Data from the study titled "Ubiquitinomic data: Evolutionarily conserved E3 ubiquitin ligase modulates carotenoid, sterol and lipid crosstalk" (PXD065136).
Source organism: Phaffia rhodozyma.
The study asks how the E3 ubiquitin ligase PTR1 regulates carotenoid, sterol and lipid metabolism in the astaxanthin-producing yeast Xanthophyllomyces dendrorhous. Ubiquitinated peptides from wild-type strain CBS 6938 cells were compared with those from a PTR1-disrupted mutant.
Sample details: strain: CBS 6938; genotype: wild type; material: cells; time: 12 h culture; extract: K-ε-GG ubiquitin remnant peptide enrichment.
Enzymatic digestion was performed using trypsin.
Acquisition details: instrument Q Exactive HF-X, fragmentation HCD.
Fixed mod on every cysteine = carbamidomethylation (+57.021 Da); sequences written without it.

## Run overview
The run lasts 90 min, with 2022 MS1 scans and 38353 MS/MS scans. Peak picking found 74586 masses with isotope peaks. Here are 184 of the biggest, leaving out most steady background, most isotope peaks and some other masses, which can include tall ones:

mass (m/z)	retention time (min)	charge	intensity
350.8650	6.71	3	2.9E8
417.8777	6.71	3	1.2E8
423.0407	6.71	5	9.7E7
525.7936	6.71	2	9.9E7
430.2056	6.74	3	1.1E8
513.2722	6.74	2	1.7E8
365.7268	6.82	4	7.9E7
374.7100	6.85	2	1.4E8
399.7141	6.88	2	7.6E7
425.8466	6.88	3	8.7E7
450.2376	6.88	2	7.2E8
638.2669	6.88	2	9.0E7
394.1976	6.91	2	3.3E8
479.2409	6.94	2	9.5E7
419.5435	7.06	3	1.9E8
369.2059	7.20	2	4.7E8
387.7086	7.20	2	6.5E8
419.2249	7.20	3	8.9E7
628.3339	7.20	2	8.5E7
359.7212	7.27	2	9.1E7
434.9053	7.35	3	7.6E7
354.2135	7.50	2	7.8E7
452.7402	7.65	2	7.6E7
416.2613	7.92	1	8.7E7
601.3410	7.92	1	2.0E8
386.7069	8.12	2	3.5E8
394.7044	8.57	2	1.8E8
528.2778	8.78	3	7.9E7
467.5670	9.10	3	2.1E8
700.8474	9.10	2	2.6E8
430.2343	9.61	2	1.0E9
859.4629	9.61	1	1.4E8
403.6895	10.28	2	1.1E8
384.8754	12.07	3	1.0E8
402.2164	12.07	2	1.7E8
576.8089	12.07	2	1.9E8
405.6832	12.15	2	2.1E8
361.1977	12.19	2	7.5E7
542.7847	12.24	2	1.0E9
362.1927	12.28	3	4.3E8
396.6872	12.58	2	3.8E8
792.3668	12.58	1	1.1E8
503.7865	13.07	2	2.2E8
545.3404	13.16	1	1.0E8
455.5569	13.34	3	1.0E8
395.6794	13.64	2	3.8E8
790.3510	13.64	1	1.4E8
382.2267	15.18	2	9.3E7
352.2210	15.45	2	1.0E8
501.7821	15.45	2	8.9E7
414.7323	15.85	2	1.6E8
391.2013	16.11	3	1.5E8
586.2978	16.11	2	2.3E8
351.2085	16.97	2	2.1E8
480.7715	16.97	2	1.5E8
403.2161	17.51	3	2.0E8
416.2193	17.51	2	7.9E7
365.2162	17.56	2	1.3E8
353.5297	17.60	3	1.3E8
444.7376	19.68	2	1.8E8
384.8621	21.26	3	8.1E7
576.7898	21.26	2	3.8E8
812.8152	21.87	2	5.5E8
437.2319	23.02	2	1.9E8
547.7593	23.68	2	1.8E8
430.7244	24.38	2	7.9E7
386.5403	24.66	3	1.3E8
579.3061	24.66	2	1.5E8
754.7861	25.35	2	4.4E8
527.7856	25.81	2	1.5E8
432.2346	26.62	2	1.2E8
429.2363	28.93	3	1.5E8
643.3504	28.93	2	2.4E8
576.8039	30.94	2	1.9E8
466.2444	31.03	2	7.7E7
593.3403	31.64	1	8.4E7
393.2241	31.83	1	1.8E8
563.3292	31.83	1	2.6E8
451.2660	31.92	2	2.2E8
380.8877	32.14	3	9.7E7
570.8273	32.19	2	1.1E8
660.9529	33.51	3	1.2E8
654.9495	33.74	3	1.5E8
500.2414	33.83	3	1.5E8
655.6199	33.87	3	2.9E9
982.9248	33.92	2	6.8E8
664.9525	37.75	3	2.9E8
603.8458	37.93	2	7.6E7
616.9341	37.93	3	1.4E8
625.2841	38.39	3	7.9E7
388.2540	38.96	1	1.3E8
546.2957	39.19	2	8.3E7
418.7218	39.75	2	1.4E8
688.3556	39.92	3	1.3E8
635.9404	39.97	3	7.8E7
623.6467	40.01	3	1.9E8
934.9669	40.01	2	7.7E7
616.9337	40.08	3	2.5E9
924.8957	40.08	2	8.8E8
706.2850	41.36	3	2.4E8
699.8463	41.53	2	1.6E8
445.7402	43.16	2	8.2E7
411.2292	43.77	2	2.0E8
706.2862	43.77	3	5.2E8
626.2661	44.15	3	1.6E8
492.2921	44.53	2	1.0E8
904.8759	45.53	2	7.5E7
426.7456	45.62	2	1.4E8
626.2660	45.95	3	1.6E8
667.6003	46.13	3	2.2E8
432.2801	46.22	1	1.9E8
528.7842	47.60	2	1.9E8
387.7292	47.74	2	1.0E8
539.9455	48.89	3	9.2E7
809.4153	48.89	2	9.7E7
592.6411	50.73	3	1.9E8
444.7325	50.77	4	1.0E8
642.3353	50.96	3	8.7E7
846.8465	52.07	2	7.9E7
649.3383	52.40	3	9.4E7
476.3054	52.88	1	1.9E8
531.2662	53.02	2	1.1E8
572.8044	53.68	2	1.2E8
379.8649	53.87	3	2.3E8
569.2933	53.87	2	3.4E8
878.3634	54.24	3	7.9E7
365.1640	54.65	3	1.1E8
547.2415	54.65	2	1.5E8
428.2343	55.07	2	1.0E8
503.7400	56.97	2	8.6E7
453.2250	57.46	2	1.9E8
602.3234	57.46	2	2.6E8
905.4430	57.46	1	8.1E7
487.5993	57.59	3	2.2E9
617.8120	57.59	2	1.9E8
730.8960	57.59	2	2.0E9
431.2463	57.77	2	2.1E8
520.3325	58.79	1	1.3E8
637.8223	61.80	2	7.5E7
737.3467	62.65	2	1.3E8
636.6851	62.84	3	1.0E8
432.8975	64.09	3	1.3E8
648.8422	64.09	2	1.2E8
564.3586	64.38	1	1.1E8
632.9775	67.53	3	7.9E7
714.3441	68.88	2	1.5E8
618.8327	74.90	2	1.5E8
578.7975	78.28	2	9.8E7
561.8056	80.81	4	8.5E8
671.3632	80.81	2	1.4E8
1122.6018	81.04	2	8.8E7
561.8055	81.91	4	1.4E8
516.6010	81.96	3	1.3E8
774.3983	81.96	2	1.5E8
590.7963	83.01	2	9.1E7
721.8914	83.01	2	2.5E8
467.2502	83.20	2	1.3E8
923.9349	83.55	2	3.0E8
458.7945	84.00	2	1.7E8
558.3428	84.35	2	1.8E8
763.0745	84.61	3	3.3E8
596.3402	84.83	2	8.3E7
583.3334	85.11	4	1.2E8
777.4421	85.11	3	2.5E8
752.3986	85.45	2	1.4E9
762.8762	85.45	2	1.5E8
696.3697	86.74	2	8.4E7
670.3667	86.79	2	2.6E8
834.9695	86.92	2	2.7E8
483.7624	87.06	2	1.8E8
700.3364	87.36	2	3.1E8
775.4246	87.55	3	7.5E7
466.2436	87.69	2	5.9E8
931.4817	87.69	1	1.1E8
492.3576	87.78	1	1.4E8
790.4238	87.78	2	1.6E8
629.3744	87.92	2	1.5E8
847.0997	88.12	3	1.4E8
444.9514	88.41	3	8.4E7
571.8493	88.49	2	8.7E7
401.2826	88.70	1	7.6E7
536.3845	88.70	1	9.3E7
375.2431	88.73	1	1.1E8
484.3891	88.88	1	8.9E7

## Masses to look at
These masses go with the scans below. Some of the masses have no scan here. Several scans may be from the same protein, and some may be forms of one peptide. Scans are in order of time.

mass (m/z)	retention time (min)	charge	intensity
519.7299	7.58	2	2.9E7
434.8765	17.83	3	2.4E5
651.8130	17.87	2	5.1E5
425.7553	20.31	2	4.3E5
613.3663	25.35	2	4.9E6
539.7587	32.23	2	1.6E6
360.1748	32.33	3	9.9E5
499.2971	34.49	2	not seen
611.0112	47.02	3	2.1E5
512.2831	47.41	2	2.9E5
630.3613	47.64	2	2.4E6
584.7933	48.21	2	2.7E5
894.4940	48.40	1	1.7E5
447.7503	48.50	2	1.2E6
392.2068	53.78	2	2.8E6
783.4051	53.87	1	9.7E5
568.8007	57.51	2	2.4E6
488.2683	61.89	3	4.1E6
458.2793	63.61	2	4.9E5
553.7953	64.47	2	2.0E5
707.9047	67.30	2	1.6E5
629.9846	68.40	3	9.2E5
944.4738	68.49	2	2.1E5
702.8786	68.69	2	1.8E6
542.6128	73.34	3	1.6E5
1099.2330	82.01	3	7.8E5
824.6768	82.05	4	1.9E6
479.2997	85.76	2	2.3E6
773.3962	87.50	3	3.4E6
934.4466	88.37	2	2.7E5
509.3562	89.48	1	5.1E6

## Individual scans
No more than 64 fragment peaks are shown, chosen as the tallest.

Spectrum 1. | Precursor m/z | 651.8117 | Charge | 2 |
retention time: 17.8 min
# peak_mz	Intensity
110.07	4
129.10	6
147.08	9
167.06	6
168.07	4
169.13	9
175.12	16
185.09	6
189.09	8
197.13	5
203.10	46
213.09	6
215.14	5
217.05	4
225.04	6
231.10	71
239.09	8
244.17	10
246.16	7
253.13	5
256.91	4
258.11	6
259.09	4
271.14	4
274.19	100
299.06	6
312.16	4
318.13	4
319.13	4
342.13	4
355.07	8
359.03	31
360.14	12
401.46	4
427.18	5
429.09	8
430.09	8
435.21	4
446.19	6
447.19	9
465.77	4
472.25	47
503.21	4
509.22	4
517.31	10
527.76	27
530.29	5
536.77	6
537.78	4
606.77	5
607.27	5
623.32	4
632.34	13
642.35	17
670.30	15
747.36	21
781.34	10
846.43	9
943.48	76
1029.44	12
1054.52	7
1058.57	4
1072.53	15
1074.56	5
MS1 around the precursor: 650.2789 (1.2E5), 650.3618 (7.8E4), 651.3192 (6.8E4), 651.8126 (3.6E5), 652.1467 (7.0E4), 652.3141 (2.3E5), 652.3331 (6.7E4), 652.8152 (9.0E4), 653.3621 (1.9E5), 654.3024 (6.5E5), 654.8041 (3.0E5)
Identified fragments:
mz,ion
274.19,y(2)
943.48,y(8)
231.10,b(2)
472.25,y(8)(2+)
203.10,a(2)
527.76,y(9)-H2O(2+)
747.36,y(6)
175.12,y(1)
1072.53,y(9)
670.30,int(PVDDKD)
632.34,y(5)
360.14,b(3)
1029.44,b(9)
517.31,y(4)
169.13,int(PV-CO)
846.43,y(7)
1054.52,y(9)-H2O
536.77,y(9)(2+)
213.09,b(2)-H2O
197.13,int(PV)
427.18,int(PVDD)
342.13,b(3)-H2O
312.16,int(PVD)
259.09,int(EE)
Leading candidate: TEEPVDDKDVR
Estimated confidence: 0.99
Not ruled out: none
From: Fatty acid synthase subunit alpha (A0A0F7SEZ3, Phaffia rhodozyma)

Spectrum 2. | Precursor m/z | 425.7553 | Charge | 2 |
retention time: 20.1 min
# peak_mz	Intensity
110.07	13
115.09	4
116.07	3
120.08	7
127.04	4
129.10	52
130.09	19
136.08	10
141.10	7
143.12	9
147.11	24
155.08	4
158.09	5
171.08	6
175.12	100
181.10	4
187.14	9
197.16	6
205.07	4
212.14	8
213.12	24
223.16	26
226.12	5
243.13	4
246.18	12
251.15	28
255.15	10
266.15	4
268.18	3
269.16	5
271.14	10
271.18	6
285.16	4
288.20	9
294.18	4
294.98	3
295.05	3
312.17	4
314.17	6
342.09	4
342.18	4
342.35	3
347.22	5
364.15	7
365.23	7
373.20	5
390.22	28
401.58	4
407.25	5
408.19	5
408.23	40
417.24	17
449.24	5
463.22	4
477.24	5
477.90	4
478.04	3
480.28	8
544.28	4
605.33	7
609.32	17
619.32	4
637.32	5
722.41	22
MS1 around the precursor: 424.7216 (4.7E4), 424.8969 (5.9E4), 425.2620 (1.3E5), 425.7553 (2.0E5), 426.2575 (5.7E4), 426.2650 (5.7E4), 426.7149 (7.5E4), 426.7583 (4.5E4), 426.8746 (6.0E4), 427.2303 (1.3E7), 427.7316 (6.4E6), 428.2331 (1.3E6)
Identified fragments:
mz,ion
129.10,y(1)-H2O
213.12,b(4)-NH3(2+)
147.11,y(1)
722.41,y(6)
130.09,y(1)-NH3
417.24,prec-NH3(2+)
609.32,y(5)
246.18,y(2)
136.08,imm. Y
480.28,y(4)
605.33,b(5)
364.15,int(EAY)
314.17,int(LEA)
477.24,int(LEAY)
463.22,int(EAYV)
Leading candidate: KLEAYVK
Estimated confidence: 0.99
Not ruled out: none
From: Fatty acid synthase subunit alpha (A0A0F7SEZ3, Phaffia rhodozyma)

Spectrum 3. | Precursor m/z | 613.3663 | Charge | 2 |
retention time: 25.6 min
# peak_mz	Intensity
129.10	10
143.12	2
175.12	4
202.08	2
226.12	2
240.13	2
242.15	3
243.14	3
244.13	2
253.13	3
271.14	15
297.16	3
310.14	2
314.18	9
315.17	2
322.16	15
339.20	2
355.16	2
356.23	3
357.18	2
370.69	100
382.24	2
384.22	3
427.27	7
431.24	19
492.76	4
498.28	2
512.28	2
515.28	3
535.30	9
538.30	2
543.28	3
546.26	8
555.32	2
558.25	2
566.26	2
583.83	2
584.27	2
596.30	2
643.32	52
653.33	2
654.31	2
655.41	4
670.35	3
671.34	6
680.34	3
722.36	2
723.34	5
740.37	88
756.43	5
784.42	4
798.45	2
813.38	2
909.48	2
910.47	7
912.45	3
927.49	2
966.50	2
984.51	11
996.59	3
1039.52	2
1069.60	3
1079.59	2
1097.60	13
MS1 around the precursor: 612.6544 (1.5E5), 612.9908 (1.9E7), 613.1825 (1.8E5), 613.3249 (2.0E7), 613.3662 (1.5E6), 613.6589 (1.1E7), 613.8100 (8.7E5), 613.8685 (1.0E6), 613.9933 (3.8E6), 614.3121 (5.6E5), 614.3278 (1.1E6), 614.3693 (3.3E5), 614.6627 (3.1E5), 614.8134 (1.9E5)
Identified fragments:
mz,ion
129.10,y(1)-H2O
655.41,y(6)
996.59,y(10)
384.22,b(8)(2+)
Leading candidate: TKGNAVPVIAQK
Estimated confidence: 0.60
Not ruled out: ARSGIGQKRPR (0.10)
More than one sequence is compatible with the scan.
From: Fatty acid synthase subunit alpha (A0A0F7SEZ3, Phaffia rhodozyma), if the peptide is right

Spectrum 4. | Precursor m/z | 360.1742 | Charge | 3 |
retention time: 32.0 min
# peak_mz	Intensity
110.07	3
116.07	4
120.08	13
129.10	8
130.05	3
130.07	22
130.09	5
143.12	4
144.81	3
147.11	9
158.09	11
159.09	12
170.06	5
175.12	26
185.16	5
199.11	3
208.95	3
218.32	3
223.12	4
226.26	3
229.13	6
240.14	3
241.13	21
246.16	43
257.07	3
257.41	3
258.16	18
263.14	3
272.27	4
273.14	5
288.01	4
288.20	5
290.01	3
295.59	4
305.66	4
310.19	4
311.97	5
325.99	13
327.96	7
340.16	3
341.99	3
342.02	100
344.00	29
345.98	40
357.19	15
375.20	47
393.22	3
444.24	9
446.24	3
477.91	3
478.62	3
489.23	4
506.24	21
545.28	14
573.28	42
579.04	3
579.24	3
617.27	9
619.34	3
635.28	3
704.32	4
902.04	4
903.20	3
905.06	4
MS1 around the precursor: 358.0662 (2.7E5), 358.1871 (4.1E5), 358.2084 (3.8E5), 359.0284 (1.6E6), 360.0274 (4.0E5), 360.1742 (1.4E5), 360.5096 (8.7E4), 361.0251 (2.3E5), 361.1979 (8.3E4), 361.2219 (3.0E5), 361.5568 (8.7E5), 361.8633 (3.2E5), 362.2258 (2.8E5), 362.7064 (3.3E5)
Identified fragments:
mz,ion
375.20,y(3)
246.16,y(2)
573.28,b(4)
175.12,y(1)
241.13,b(2)-NH3
506.24,y(4)
258.16,b(2)
357.19,y(3)-H2O
545.28,a(4)
159.09,imm. W
158.09,y(1)-NH3
617.27,y(5)-H2O
444.24,b(3)
229.13,y(2)-NH3
489.23,y(7)(2+)
704.32,b(5)
240.14,b(2)-H2O
635.28,y(5)
Leading candidate: TRWEMEAR
Estimated confidence: 0.99
Not ruled out: none
From: Fatty acid synthase subunit alpha (A0A0F7SEZ3, Phaffia rhodozyma)

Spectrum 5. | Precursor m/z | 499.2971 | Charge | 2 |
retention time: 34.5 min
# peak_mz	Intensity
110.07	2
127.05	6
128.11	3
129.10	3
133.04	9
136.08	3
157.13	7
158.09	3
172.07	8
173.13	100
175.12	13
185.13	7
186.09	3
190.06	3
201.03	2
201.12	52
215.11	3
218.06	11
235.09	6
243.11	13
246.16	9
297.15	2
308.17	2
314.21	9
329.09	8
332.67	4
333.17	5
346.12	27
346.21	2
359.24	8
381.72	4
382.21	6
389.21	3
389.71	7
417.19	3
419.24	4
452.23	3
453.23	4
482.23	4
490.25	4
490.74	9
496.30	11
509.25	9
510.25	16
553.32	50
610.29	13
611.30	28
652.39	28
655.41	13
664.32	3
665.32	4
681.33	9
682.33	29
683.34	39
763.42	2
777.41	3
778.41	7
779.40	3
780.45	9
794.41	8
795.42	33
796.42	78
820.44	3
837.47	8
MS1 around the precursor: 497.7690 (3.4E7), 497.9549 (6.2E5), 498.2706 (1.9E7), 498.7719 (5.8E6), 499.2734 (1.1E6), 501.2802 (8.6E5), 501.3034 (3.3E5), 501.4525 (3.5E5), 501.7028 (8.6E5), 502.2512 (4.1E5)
Identified fragments: no assignments
Leading candidate: unassigned

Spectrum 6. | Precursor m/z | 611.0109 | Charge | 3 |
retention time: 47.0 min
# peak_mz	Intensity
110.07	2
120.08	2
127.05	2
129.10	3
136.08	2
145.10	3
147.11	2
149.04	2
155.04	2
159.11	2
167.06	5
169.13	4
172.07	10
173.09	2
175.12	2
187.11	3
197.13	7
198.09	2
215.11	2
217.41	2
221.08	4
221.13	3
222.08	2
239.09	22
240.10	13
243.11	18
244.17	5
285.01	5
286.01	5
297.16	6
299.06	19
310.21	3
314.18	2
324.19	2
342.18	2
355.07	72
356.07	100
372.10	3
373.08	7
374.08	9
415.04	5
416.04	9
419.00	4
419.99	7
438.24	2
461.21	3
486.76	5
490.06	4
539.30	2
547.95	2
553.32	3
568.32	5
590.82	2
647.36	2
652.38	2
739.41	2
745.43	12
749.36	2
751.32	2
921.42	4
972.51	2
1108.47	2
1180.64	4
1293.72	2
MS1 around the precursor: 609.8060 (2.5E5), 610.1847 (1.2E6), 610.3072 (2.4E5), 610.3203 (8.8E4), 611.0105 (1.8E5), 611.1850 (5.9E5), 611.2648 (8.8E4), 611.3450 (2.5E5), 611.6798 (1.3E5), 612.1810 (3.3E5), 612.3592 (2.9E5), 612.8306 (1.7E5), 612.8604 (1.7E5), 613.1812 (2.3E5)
Identified fragments:
mz,ion
243.11,b(3)
745.43,y(13)(2+)
172.07,b(2)
244.17,y(2)
1180.64,y(10)
129.10,y(1)-H2O
739.41,y(7)
110.07,imm. H
342.18,b(4)
147.11,y(1)
647.36,y(11)(2+)
314.18,a(4)
590.82,y(10)(2+)
1293.72,y(11)
155.04,b(2)-NH3
438.24,y(4)
539.30,y(5)
215.11,a(3)
652.38,y(6)
Leading candidate: GNAVPVIAQK[+114.0429]SLTGHPK
Estimated confidence: 0.99
Not ruled out: none
From: Fatty acid synthase subunit alpha (A0A0F7SEZ3, Phaffia rhodozyma)

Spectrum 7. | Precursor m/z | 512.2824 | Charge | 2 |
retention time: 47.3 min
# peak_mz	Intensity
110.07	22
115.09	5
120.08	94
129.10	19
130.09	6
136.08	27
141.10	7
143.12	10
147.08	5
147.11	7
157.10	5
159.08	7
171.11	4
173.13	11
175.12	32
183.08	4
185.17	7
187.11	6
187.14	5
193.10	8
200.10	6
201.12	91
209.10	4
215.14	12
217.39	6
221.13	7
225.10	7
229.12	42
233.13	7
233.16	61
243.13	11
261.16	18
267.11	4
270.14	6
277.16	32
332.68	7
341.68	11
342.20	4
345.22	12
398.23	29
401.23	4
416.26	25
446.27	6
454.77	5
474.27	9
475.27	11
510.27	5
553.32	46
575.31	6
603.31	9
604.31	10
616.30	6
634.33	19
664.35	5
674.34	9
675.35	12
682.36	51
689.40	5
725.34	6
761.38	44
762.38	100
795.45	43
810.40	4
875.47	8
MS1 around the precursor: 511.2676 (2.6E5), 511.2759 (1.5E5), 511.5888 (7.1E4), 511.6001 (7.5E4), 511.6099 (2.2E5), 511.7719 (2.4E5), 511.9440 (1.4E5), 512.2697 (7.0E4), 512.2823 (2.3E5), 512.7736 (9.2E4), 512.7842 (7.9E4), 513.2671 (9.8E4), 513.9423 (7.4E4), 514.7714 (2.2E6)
Identified fragments:
mz,ion
201.12,a(2)
682.36,y(6)
553.32,y(5)
795.45,y(7)
229.12,b(2)
277.16,y(5)(2+)
175.12,y(1)
398.23,y(7)(2+)
416.26,y(4)
110.07,imm. H
345.22,y(3)
215.14,int(LE-CO)
341.68,y(6)(2+)
243.13,int(LE)
143.12,int(GI-CO)
332.68,y(6)-H2O(2+)
454.77,y(8)(2+)
664.35,y(6)-H2O
209.10,int(HA)
342.20,b(3)
267.11,int(EH)
171.11,int(GI)
Leading candidate: DILEHAGIR
Estimated confidence: 0.99
Not ruled out: none
From: Fatty acid synthase subunit alpha (A0A0F7SEZ3, Phaffia rhodozyma)

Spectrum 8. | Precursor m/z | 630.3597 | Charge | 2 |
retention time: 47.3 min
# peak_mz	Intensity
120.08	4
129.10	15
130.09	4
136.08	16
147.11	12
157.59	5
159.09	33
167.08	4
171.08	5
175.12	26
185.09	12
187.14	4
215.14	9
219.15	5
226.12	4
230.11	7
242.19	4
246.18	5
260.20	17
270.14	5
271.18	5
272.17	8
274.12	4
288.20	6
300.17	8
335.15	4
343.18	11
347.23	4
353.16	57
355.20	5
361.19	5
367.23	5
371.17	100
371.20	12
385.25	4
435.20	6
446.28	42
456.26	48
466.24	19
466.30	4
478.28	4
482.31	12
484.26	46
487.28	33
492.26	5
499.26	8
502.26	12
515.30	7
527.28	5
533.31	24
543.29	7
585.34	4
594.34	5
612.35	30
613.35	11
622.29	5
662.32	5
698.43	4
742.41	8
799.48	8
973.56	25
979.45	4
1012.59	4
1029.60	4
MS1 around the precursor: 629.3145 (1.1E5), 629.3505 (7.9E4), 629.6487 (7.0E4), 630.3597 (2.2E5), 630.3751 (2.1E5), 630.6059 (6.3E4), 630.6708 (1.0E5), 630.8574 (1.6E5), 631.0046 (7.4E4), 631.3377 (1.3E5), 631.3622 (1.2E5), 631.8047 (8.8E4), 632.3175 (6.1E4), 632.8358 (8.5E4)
Identified fragments:
mz,ion
175.12,y(1)
799.48,b(6)
230.11,b(2)
543.29,y(5)-H2O
515.30,y(8)(2+)
288.20,y(2)
271.18,y(2)-NH3
585.34,b(4)
1029.60,y(8)
1012.59,y(8)-NH3
698.43,b(5)
Leading candidate: TQLK[+114.0429]LTGDLR isolated at M+1
Estimated confidence: 0.40
Not ruled out: none
From: Fatty acid synthase subunit alpha (A0A0F7SEZ3, Phaffia rhodozyma), if the peptide is right

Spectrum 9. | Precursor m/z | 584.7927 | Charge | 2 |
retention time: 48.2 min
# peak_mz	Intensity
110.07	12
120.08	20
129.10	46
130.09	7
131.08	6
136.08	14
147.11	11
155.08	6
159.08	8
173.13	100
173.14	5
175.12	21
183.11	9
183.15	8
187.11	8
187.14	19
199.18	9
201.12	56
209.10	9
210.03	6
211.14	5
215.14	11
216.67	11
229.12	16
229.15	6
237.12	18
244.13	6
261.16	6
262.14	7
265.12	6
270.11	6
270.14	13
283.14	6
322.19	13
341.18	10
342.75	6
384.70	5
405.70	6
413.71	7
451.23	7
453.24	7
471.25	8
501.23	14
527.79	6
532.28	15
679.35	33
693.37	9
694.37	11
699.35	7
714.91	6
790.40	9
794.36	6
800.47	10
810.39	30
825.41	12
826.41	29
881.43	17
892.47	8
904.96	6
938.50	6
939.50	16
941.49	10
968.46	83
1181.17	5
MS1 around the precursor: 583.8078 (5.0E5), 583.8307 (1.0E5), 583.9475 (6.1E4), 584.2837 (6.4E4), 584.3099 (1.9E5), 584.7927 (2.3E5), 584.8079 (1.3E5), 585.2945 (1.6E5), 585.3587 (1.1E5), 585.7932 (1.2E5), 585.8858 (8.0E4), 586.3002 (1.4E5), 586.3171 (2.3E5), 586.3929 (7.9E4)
Identified fragments:
mz,ion
173.13,a(2)
968.46,y(7)
201.12,b(2)
679.35,y(4)
810.39,y(5)
175.12,y(1)
120.08,imm. F
881.43,y(6)
532.28,y(3)
270.14,b(3)-H2O
341.18,b(4)-H2O
183.11,b(2)-H2O
159.08,int(SA)
405.70,y(5)(2+)
131.08,int(SA-CO)
Leading candidate: SISAMFK[+114.0429]DR
Estimated confidence: 0.99
Not ruled out: none
From: Fatty acid synthase subunit alpha (A0A0F7SEZ3, Phaffia rhodozyma)

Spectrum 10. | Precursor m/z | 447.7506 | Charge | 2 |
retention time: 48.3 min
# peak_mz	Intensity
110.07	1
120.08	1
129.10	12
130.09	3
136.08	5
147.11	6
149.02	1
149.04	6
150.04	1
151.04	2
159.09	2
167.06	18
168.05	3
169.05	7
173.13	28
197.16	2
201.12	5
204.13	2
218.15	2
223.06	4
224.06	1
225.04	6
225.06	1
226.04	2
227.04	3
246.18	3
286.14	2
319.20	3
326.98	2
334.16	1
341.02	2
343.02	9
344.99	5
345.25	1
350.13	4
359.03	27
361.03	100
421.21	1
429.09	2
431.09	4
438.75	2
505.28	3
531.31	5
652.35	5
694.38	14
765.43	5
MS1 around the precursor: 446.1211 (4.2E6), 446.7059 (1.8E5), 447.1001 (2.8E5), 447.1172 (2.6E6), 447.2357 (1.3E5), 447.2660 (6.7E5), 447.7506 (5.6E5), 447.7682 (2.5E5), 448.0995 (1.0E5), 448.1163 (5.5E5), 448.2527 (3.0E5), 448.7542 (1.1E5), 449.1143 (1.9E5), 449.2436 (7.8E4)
Identified fragments:
mz,ion
173.13,a(2)
694.38,y(6)
129.10,y(1)-H2O
147.11,y(1)
531.31,y(5)
136.08,imm. Y
201.12,b(2)
350.13,int(YGE)
130.09,y(1)-NH3
246.18,y(2)
286.14,int(GEV)
421.21,b(4)
345.25,y(3)
Leading candidate: SLYGEVVK
Estimated confidence: 0.99
Not ruled out: none
From: Fatty acid synthase subunit alpha (A0A0F7SEZ3, Phaffia rhodozyma)
Further peaks fit a co-eluting peptide: KLFWTAK (2+), giving y(2) 218.15, y(3) 319.20, y(4) 505.28, y(5) 652.35, y(6) 765.43

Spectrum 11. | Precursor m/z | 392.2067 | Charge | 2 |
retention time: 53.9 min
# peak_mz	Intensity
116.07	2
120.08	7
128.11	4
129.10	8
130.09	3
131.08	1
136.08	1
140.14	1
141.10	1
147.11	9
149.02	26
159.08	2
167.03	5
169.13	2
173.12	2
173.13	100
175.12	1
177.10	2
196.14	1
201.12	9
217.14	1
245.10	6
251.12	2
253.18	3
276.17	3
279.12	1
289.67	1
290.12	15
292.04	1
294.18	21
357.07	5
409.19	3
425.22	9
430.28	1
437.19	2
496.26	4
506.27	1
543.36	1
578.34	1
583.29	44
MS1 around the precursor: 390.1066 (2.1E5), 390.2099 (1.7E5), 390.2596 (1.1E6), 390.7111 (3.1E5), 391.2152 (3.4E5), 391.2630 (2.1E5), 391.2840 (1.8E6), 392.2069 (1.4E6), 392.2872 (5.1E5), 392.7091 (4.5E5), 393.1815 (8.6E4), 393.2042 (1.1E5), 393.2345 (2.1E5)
Compared with scan 9, this peptide measures about 385.17 Da lighter. The peaks in common include scan 9's b(2). Moved by the same mass: scan 9's y(3) to 147.11 (y(1) here), y(4) to 294.18 (y(2) here), y(5) to 425.22 (y(3) here), y(6) to 496.26 (y(4) here), y(7) to 583.29 (y(5) here).
Identified fragments:
mz,ion
173.13,a(2)
583.29,y(5)
294.18,y(2)
290.12,int(SAM)
201.12,b(2)
425.22,y(3)
147.11,y(1)
129.10,y(1)-H2O
120.08,imm. F
496.26,y(4)
130.09,y(1)-NH3
276.17,y(2)-H2O
437.19,int(SAMF)
251.12,int(MF-CO)
159.08,int(SA)
131.08,int(SA-CO)
279.12,int(MF)
Leading candidate: SISAMFK
Estimated confidence: 0.99
Not ruled out: none
From: Fatty acid synthase subunit alpha (A0A0F7SEZ3, Phaffia rhodozyma)

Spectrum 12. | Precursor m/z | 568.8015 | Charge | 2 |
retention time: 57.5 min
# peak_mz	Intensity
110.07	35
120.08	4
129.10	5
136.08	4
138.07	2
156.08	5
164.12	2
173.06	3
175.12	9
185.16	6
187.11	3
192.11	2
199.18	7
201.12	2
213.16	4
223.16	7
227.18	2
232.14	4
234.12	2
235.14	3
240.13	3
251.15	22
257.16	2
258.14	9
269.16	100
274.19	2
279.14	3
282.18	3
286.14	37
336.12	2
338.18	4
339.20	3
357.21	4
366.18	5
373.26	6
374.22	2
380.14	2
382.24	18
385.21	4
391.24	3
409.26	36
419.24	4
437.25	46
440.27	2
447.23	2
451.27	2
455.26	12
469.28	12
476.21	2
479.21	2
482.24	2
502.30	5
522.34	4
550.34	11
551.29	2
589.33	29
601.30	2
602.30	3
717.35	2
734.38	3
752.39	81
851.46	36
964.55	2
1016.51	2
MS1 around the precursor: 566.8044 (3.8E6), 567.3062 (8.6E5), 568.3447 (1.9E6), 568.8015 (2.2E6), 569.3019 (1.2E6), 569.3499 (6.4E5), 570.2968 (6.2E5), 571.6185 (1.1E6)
Identified fragments:
mz,ion
752.39,y(6)
286.14,b(3)
851.46,y(7)
589.33,y(5)
175.12,y(1)
258.14,a(3)
373.26,y(3)
502.30,y(4)
385.21,b(4)
357.21,a(4)
136.08,imm. Y
173.06,b(2)
734.38,y(6)-H2O
274.19,y(2)
479.21,int(VYSE)
964.55,y(8)
257.16,y(2)-NH3
380.14,int(YSE)
Leading candidate: GDIVYSEVVR
Estimated confidence: 0.99
Not ruled out: none
From: Fatty acid synthase subunit alpha (A0A0F7SEZ3, Phaffia rhodozyma)

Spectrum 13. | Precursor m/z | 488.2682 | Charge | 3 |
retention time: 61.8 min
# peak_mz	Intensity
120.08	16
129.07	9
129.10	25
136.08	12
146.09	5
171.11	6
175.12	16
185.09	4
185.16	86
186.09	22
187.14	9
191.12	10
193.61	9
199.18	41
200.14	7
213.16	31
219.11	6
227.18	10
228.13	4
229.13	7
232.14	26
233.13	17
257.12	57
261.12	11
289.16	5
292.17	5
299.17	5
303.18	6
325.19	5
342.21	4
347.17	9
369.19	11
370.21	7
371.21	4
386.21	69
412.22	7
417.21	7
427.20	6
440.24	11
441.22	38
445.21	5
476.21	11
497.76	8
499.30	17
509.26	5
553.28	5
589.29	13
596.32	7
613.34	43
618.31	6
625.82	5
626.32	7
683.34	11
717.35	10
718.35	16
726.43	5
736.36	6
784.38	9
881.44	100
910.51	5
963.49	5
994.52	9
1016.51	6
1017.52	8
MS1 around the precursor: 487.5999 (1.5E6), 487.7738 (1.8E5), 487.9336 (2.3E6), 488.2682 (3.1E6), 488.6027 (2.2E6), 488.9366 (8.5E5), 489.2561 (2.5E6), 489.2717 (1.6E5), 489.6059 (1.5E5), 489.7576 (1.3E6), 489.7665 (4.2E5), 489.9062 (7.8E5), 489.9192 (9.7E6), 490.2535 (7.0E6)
Identified fragments:
mz,ion
881.44,y(8)
185.16,a(2)
257.12,int(AGQ)
441.22,y(8)(2+)
213.16,b(2)
232.14,y(2)
175.12,y(1)
683.34,y(6)
440.24,y(4)
784.38,y(7)
994.52,y(9)
497.76,y(9)(2+)
370.21,int(AGQL)
626.32,y(5)
303.18,y(3)
299.17,int(GQL)
625.82,y(12)(2+)
553.28,y(10)-NH3(2+)
228.13,int(VAG)
Leading candidate: LVAGQLPTGWHAGR
Estimated confidence: 0.99
Not ruled out: none
From: Fatty acid synthase subunit alpha (A0A0F7SEZ3, Phaffia rhodozyma)

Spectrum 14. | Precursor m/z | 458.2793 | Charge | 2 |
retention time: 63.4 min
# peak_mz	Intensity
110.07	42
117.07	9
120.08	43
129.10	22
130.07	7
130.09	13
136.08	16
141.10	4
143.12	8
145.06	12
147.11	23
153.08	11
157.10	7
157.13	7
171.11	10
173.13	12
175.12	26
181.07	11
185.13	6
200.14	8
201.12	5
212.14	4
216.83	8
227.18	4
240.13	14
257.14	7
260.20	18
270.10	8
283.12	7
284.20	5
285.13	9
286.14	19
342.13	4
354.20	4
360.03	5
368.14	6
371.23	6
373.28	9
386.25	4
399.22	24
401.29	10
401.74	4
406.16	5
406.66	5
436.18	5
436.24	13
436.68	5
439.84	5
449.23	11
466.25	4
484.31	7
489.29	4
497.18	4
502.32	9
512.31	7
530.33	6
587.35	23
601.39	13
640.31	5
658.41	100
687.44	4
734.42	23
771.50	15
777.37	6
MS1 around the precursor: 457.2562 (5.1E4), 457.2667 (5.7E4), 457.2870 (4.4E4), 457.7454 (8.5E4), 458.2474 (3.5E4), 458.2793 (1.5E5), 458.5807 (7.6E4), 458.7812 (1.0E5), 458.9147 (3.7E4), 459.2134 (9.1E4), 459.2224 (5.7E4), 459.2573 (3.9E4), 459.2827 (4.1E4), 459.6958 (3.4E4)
Identified fragments:
mz,ion
658.41,y(6)
399.22,int(IGVE)
147.11,y(1)
129.10,y(1)-H2O
286.14,int(GVE)
260.20,y(2)
771.50,y(7)
240.13,b(3)-H2O
601.39,y(5)
130.09,y(1)-NH3
145.06,b(2)
117.07,a(2)
373.28,y(3)
502.32,y(4)
484.31,y(4)-H2O
386.25,y(7)(2+)
Leading candidate: GSIGVEILK
Estimated confidence: 0.99
Not ruled out: none
From: Fatty acid synthase subunit alpha (A0A0F7SEZ3, Phaffia rhodozyma)

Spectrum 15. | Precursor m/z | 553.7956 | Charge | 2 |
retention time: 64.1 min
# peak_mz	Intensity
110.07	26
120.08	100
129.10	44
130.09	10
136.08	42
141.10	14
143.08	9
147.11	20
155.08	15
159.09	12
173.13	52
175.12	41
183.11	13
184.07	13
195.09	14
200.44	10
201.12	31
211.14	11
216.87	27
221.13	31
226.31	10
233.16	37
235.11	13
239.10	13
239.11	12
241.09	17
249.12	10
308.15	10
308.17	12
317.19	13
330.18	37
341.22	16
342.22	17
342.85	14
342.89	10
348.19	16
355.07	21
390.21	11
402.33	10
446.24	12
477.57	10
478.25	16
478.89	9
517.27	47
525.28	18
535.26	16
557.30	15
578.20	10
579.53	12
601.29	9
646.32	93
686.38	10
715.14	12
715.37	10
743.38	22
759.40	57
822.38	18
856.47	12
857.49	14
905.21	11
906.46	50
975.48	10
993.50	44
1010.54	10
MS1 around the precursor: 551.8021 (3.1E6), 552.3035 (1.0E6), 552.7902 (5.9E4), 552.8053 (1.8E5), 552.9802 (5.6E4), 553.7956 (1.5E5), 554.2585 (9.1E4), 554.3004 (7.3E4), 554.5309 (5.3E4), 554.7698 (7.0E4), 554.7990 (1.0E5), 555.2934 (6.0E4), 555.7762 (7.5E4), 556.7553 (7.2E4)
Identified fragments:
mz,ion
120.08,imm. F
646.32,y(6)
759.40,y(7)
173.13,a(2)
906.46,y(8)
517.27,y(5)
993.50,y(9)
175.12,y(1)
330.18,b(3)-H2O
201.12,b(2)
348.19,b(3)
317.19,y(3)
235.11,int(SF)
183.11,b(2)-H2O
446.24,y(4)
975.48,y(9)-H2O
143.08,int(AA)
Leading candidate: ISFIEAEAAR
Estimated confidence: 0.99
Not ruled out: none
From: Fatty acid synthase subunit alpha (A0A0F7SEZ3, Phaffia rhodozyma)

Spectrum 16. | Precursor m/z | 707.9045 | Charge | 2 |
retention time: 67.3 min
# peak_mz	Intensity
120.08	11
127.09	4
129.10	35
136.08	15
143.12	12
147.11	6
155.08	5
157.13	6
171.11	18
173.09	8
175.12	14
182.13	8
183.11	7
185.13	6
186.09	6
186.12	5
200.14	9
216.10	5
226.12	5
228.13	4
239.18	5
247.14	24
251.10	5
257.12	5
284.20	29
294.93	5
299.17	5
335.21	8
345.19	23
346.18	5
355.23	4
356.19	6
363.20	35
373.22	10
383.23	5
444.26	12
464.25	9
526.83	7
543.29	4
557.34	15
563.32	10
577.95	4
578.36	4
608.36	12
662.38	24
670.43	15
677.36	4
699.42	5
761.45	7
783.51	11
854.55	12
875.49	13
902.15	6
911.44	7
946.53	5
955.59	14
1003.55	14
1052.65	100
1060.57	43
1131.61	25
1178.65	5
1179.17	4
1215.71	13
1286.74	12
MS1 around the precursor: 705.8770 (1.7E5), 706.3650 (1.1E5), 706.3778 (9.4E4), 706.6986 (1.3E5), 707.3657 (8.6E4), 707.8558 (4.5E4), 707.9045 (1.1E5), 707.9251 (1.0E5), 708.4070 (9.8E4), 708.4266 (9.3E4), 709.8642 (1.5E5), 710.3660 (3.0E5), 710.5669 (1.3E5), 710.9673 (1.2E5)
Identified fragments:
mz,ion
1060.57,y(11)
363.20,y(3)
284.20,b(3)
1131.61,y(12)
662.38,y(6)
345.19,y(3)-H2O
171.11,b(2)
1003.55,y(10)
175.12,y(1)
875.49,y(8)
143.12,a(2)
563.32,y(5)
464.25,y(4)
761.45,y(7)
186.09,int(AGG)
346.18,y(3)-NH3
299.17,int(LAGG)
257.12,int(AGGA)
946.53,y(9)
355.23,b(4)
Leading candidate: GLLAGGANVVVTTSR
Estimated confidence: 0.99
Not ruled out: none
From: Fatty acid synthase subunit alpha (A0A0F7SEZ3, Phaffia rhodozyma)
Further peaks fit a co-eluting peptide: KAYPTALILAPTR (2+), giving b(2) 200.14, y(3) 373.22, y(4) 444.26, y(5) 557.34, y(6) 670.43, y(7) 783.51, y(8) 854.55, y(9) 955.59, y(10) 1052.65, y(11) 1215.71, y(12) 1286.74

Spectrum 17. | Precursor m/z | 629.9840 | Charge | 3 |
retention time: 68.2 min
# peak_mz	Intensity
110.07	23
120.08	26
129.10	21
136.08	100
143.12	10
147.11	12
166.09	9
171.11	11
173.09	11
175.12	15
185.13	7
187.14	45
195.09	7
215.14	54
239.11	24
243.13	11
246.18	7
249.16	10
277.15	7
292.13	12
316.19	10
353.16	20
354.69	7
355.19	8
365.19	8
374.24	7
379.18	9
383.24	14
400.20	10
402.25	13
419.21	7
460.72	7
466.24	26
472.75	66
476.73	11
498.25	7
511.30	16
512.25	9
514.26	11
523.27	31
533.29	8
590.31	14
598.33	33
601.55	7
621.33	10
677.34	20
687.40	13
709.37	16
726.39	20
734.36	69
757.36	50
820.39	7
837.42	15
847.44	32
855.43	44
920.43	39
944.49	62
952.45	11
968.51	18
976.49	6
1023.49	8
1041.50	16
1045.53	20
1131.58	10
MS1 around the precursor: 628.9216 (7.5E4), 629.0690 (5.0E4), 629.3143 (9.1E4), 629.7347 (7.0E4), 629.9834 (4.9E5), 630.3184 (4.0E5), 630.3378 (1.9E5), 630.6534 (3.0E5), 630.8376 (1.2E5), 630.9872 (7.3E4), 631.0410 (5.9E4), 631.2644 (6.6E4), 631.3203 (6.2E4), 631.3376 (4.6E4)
Identified fragments:
mz,ion
136.08,imm. Y
734.36,y(8)
847.44,y(9)
110.07,imm. H
677.34,y(7)
1041.50,b(10)
175.12,y(1)
590.31,y(6)
402.25,y(4)
476.73,b(9)-H2O(2+)
952.45,b(9)-H2O
400.20,b(3)
512.25,b(10)-H2O(2+)
1023.49,b(10)-H2O
533.29,y(5)
Leading candidate: YVHPSEVGTAIGSGMGGIR
Estimated confidence: 0.90
Not ruled out: none
From: Fatty acid synthase subunit alpha (A0A0F7SEZ3, Phaffia rhodozyma)
Further peaks fit a co-eluting peptide: TLTPCALELGGK (2+), giving y(1) 147.11, b(2) 215.14, b(3) 316.19, y(4) 374.24, y(7) 687.40, y(9) 944.49, y(10) 1045.53

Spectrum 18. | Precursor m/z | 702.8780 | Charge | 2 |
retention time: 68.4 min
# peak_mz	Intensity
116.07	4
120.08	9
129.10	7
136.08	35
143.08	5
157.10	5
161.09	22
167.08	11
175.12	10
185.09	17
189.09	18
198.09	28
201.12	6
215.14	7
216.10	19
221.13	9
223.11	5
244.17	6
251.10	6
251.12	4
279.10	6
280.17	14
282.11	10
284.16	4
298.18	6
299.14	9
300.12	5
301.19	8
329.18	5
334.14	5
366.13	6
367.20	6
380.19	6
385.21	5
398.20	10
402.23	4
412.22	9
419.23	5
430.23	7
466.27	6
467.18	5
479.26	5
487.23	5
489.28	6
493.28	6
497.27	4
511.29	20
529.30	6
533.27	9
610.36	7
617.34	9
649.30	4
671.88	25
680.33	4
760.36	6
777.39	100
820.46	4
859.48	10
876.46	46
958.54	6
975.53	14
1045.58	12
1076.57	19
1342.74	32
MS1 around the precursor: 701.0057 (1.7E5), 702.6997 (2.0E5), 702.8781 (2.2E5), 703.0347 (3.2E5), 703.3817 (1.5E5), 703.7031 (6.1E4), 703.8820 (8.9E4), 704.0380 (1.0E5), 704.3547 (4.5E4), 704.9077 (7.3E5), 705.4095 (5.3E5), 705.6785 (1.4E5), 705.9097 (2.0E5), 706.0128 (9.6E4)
Identified fragments:
mz,ion
777.39,y(7)
876.46,y(8)
198.09,b(3)-H2O
511.29,b(6)-H2O
1076.57,y(10)
216.10,b(3)
975.53,y(9)
412.22,b(5)-H2O
120.08,imm. F
533.27,y(5)
301.19,a(4)
430.23,b(5)
215.14,int(LT)
610.36,b(7)-H2O
129.10,y(1)-H2O
380.19,y(7)-H2O(2+)
529.30,b(6)
201.12,int(TV)
760.36,y(7)-NH3
419.23,y(4)
329.18,b(4)
479.26,y(9)-H2O(2+)
487.23,int(PFNQ)
402.23,a(5)
680.33,y(6)
Leading candidate: GSALTVVPFNQGSK
Estimated confidence: 0.99
Not ruled out: none
From: Fatty acid synthase subunit alpha (A0A0F7SEZ3, Phaffia rhodozyma)

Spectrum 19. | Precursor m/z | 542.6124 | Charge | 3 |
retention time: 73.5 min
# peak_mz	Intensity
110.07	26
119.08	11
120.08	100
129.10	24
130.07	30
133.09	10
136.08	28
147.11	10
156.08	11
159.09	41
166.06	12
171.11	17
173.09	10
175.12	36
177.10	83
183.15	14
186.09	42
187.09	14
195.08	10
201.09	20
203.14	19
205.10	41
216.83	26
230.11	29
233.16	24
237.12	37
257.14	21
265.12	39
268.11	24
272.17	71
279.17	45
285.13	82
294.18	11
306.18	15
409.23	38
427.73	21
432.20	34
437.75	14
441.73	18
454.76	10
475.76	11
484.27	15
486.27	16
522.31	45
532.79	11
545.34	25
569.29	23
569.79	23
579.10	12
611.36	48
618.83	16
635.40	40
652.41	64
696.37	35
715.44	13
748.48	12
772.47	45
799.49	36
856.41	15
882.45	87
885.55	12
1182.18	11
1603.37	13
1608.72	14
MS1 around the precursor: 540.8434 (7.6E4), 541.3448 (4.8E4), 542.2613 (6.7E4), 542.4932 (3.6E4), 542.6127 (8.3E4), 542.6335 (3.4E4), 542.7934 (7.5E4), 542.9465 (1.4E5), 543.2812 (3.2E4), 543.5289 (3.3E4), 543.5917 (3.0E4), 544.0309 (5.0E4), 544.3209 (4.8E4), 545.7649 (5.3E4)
Identified fragments:
mz,ion
120.08,imm. F
177.10,a(2)
272.17,y(2)
522.31,y(4)
205.10,b(2)
635.40,y(5)
409.23,y(3)
175.12,y(1)
110.07,imm. H
569.79,y(10)(2+) isotope
569.29,y(10)(2+)
618.83,y(11)(2+)
187.09,b(2)-H2O
748.48,y(6)
454.76,y(7)(2+)
Leading candidate: GFGQVGGDCLILHPR
Estimated confidence: 0.99
Not ruled out: none
From: Fatty acid synthase subunit alpha (A0A0F7SEZ3, Phaffia rhodozyma)

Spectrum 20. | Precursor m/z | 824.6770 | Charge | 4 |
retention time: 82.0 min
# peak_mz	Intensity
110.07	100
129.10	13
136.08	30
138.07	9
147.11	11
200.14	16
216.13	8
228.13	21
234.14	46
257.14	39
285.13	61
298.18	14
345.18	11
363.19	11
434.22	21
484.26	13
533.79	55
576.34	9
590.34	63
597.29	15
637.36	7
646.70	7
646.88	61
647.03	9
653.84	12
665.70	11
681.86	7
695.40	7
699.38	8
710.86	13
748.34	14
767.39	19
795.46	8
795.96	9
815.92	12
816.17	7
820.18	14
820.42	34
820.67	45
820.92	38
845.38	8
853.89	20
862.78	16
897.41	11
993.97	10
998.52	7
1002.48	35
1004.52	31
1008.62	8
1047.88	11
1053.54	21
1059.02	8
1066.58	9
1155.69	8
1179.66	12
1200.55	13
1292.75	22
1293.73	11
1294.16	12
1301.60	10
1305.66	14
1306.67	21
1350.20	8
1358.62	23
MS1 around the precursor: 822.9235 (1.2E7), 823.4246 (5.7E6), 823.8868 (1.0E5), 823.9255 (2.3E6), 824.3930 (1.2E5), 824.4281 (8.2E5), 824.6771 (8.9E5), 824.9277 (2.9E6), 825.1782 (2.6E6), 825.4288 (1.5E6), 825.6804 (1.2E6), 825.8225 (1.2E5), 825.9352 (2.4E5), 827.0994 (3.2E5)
Identified fragments:
mz,ion
110.07,imm. H
590.34,b(10)(2+)
285.13,b(2)
646.88,b(11)(2+)
533.79,b(9)(2+)
234.14,y(2)
820.67,prec-NH3(4+) isotope
257.14,a(2)
820.92,prec-NH3(4+) 2nd isotope
1002.48,y(19)(2+)
820.42,prec-NH3(4+)
1004.52,y(28)(3+)
136.08,imm. Y
1358.62,y(13)
1292.75,b(11)
434.22,y(4)
228.13,int(QV)
853.89,y(16)(2+)
767.39,y(7)
200.14,int(QV-CO)
862.78,b(24)(3+)
597.29,y(5)
820.18,prec-H2O(4+)
748.34,y(14)(2+)
298.18,int(PLS)
484.26,b(8)(2+)
129.10,y(1)-H2O
1200.55,y(11)
1179.66,b(10)
147.11,y(1)
363.19,y(3)
665.70,b(18)(3+)
897.41,y(17)(2+)
345.18,y(3)-H2O
993.97,y(19)-NH3(2+)
1301.60,y(12)
647.03,b(17)(3+) isotope
1066.58,b(9)
795.96,b(14)(2+) isotope
795.46,b(14)(2+)
845.38,y(16)-NH3(2+)
699.38,b(19)(3+)
1350.20,b(25)(2+)
216.13,y(2)-H2O
1059.02,y(20)(2+)
695.40,b(12)(2+)
646.70,b(17)(3+)
Leading candidate: HFVTRPTQVILPLSPNHGTFGNDGLYAESK
Estimated confidence: 0.99
Not ruled out: none
From: Fatty acid synthase subunit alpha (A0A0F7SEZ3, Phaffia rhodozyma)

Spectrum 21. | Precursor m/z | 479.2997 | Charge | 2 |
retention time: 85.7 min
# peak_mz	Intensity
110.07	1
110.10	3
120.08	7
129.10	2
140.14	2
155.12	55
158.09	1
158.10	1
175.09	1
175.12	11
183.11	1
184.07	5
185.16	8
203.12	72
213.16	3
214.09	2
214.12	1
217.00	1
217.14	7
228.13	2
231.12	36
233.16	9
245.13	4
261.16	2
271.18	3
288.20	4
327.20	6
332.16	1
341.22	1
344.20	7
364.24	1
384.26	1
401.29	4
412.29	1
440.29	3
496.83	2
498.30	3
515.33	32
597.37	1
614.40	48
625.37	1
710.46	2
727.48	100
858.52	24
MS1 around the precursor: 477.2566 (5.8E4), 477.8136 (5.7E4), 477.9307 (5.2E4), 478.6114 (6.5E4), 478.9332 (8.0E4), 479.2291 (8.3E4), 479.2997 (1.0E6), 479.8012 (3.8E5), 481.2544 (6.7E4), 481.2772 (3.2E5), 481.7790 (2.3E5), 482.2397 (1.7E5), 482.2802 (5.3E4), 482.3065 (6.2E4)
Identified fragments:
mz,ion
727.48,y(6)
203.12,a(2)
614.40,y(5)
231.12,b(2)
515.33,y(4)
858.52,y(7)
175.12,y(1)
185.16,int(LV-CO)
217.14,int(ML-CO)
344.20,b(3)
327.20,int(LVN)
245.13,int(ML)
401.29,y(3)
288.20,y(2)
498.30,y(4)-NH3
440.29,int(LVNL)
213.16,int(LV)
271.18,y(2)-NH3
710.46,y(6)-NH3
228.13,int(NL)
158.09,y(1)-NH3
597.37,y(5)-NH3
214.12,int(VN)
341.22,int(NLL)
384.26,y(3)-NH3
364.24,y(6)(2+)
Leading candidate: VMLVNLLR
Estimated confidence: 0.99
Not ruled out: none
From: Fatty acid synthase subunit alpha (A0A0F7SEZ3, Phaffia rhodozyma)

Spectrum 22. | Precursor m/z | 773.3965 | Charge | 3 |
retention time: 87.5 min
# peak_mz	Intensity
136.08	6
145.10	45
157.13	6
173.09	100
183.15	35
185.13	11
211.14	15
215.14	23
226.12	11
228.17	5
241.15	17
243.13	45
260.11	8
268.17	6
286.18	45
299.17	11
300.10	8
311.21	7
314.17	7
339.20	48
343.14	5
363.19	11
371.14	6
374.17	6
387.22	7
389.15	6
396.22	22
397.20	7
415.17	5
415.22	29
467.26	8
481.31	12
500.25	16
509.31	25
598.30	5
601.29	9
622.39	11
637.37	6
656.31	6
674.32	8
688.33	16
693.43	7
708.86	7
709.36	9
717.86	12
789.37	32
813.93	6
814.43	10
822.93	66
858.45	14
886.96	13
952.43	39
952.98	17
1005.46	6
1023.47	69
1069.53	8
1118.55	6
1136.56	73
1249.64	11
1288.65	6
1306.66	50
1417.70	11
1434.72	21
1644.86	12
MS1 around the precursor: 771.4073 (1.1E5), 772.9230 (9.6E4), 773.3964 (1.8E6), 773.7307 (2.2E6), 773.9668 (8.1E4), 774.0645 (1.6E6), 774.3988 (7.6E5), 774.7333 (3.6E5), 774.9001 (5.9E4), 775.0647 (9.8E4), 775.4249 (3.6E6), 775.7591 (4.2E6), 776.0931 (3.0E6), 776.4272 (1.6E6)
Identified fragments:
mz,ion
173.09,b(2)
1136.56,y(10)
1023.47,y(9)
822.93,y(15)(2+)
1306.66,y(12)
339.20,int(PIQ)
243.13,int(LE)
145.10,a(2)
286.18,b(3)
952.43,y(8)
183.15,int(PI-CO)
789.37,y(7)
415.22,b(4)
509.31,int(PIQGI)
215.14,int(LE-CO)
396.22,int(PIQG)
1434.72,y(13)
688.33,y(6)
500.25,y(4)
211.14,int(PI)
858.45,y(16)(2+)
886.96,y(17)(2+)
717.86,y(13)(2+)
1644.86,y(15)
1249.64,y(11)
299.17,int(IQG)
185.13,int(AL)
1417.70,y(13)-NH3
363.19,y(3)
226.12,int(GAP)
622.39,int(PIQGII)
814.43,y(15)-NH3(2+)
709.36,y(13)-NH3(2+)
601.29,y(5)
260.11,int(MGA)
1069.53,b(11)
674.32,b(7)
387.22,a(4)
314.17,int(ALE)
708.86,y(13)-H2O(2+)
397.20,b(4)-H2O
374.17,int(LEM)
157.13,int(AL-CO)
813.93,y(15)-H2O(2+)
1005.46,y(9)-H2O
389.15,int(EMGA)
136.08,imm. Y
268.17,b(3)-H2O
656.31,b(7)-H2O
1118.55,y(10)-H2O
1288.65,y(12)-H2O
Leading candidate: TALEMGAPIQGIIAYTSTHTDK
Estimated confidence: 0.99
Not ruled out: none
From: Fatty acid synthase subunit alpha (A0A0F7SEZ3, Phaffia rhodozyma)

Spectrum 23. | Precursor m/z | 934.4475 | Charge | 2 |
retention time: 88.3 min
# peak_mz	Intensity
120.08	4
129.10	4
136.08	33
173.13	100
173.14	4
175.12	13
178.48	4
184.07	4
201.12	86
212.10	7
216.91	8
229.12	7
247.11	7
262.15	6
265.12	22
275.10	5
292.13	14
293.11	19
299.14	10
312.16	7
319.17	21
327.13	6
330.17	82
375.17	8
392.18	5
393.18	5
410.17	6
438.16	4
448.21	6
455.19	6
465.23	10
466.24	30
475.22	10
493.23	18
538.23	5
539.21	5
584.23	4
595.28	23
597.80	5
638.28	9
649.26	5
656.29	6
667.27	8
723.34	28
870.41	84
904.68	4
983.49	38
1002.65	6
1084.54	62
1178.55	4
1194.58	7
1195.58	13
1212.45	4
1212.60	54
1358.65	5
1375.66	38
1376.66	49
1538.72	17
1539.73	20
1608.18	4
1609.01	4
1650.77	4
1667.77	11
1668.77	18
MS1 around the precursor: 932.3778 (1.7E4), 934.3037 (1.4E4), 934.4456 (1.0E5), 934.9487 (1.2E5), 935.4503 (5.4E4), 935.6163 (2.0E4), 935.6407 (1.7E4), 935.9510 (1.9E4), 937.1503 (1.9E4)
Identified fragments:
mz,ion
173.13,a(2)
201.12,b(2)
870.41,y(7)
330.17,b(3)
1084.54,y(9)
1212.60,y(10)
1376.66,y(11) isotope
1375.66,y(11)
983.49,y(8)
136.08,imm. Y
466.24,y(4)
723.34,y(6)
595.28,y(5)
265.12,int(EY-CO)
319.17,y(3)
1539.73,y(12) isotope
293.11,int(EY)
493.23,b(4)
1668.77,y(13) isotope
1538.72,y(12)
292.13,int(YQ)
1195.58,y(10)-NH3
175.12,y(1)
1667.77,y(13)
475.22,b(4)-H2O
465.23,a(4)
299.14,int(YY-CO)
638.28,b(5)-H2O
375.17,int(YQT-H2O)
1194.58,y(10)-H2O
312.16,b(3)-H2O
229.12,int(VE)
327.13,int(YY)
262.15,y(2)
455.19,int(YYQ)
656.29,b(5)
1358.65,y(11)-NH3
275.10,int(EY-H2O)
597.80,y(10)-H2O(2+)
393.18,int(YQT)
392.18,int(VEY)
120.08,imm. F
584.23,int(EYYQ)
Leading candidate: TVEYYQTIFQEFGSR
Estimated confidence: 0.99
Not ruled out: none
From: Fatty acid synthase subunit alpha (A0A0F7SEZ3, Phaffia rhodozyma)

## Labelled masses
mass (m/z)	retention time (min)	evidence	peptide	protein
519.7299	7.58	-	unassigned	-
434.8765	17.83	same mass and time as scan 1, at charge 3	TEEPVDDKDVR	Fatty acid synthase subunit alpha (A0A0F7SEZ3)
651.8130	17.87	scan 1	TEEPVDDKDVR	Fatty acid synthase subunit alpha (A0A0F7SEZ3)
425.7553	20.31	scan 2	KLEAYVK	Fatty acid synthase subunit alpha (A0A0F7SEZ3)
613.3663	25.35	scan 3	TKGNAVPVIAQK (uncertain)	Fatty acid synthase subunit alpha (A0A0F7SEZ3), if the peptide is right
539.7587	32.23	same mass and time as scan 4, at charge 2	TRWEMEAR	Fatty acid synthase subunit alpha (A0A0F7SEZ3)
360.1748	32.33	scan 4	TRWEMEAR	Fatty acid synthase subunit alpha (A0A0F7SEZ3)
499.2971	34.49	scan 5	unassigned	-
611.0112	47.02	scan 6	GNAVPVIAQK[+114.0429]SLTGHPK	Fatty acid synthase subunit alpha (A0A0F7SEZ3)
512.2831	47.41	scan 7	DILEHAGIR	Fatty acid synthase subunit alpha (A0A0F7SEZ3)
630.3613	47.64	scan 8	TQLK[+114.0429]LTGDLR isolated at M+1 (only a guess)	Fatty acid synthase subunit alpha (A0A0F7SEZ3), if the peptide is right
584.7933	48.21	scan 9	SISAMFK[+114.0429]DR	Fatty acid synthase subunit alpha (A0A0F7SEZ3)
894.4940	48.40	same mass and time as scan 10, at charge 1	SLYGEVVK	Fatty acid synthase subunit alpha (A0A0F7SEZ3)
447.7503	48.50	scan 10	SLYGEVVK	Fatty acid synthase subunit alpha (A0A0F7SEZ3)
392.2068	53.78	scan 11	SISAMFK	Fatty acid synthase subunit alpha (A0A0F7SEZ3)
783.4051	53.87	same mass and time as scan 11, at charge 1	SISAMFK	Fatty acid synthase subunit alpha (A0A0F7SEZ3)
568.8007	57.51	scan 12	GDIVYSEVVR	Fatty acid synthase subunit alpha (A0A0F7SEZ3)
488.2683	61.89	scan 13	LVAGQLPTGWHAGR	Fatty acid synthase subunit alpha (A0A0F7SEZ3)
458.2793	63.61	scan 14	GSIGVEILK	Fatty acid synthase subunit alpha (A0A0F7SEZ3)
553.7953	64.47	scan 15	ISFIEAEAAR	Fatty acid synthase subunit alpha (A0A0F7SEZ3)
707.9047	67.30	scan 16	GLLAGGANVVVTTSR	Fatty acid synthase subunit alpha (A0A0F7SEZ3)
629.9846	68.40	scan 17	YVHPSEVGTAIGSGMGGIR	Fatty acid synthase subunit alpha (A0A0F7SEZ3)
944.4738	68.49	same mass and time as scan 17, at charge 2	YVHPSEVGTAIGSGMGGIR	Fatty acid synthase subunit alpha (A0A0F7SEZ3)
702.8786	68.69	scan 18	GSALTVVPFNQGSK	Fatty acid synthase subunit alpha (A0A0F7SEZ3)
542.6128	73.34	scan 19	GFGQVGGDCLILHPR	Fatty acid synthase subunit alpha (A0A0F7SEZ3)
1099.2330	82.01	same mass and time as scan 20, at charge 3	HFVTRPTQVILPLSPNHGTFGNDGLYAESK	Fatty acid synthase subunit alpha (A0A0F7SEZ3)
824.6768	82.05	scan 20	HFVTRPTQVILPLSPNHGTFGNDGLYAESK	Fatty acid synthase subunit alpha (A0A0F7SEZ3)
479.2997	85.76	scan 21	VMLVNLLR	Fatty acid synthase subunit alpha (A0A0F7SEZ3)
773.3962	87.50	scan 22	TALEMGAPIQGIIAYTSTHTDK	Fatty acid synthase subunit alpha (A0A0F7SEZ3)
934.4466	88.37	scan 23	TVEYYQTIFQEFGSR	Fatty acid synthase subunit alpha (A0A0F7SEZ3)
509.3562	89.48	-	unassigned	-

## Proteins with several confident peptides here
- Scans 1, 2, 4, 6, 7, 9, 10, 11, 12, 13, 14, 15, 16, 17, 18, 19, 20, 21, 22 and 23: 20 peptides of Fatty acid synthase subunit alpha (A0A0F7SEZ3, Phaffia rhodozyma). These scans cover residues 699-708, 713-719, 765-772, 864-887, 892-920, 967-974, 987-1016, 1206-1213, 1252-1262, 1268-1276, 1355-1368, 1408-1435, 1563-1584, 1656-1665, 1734-1750 and 1810-1824 of its 2039 residues. Scans 3 and 8 may belong here too.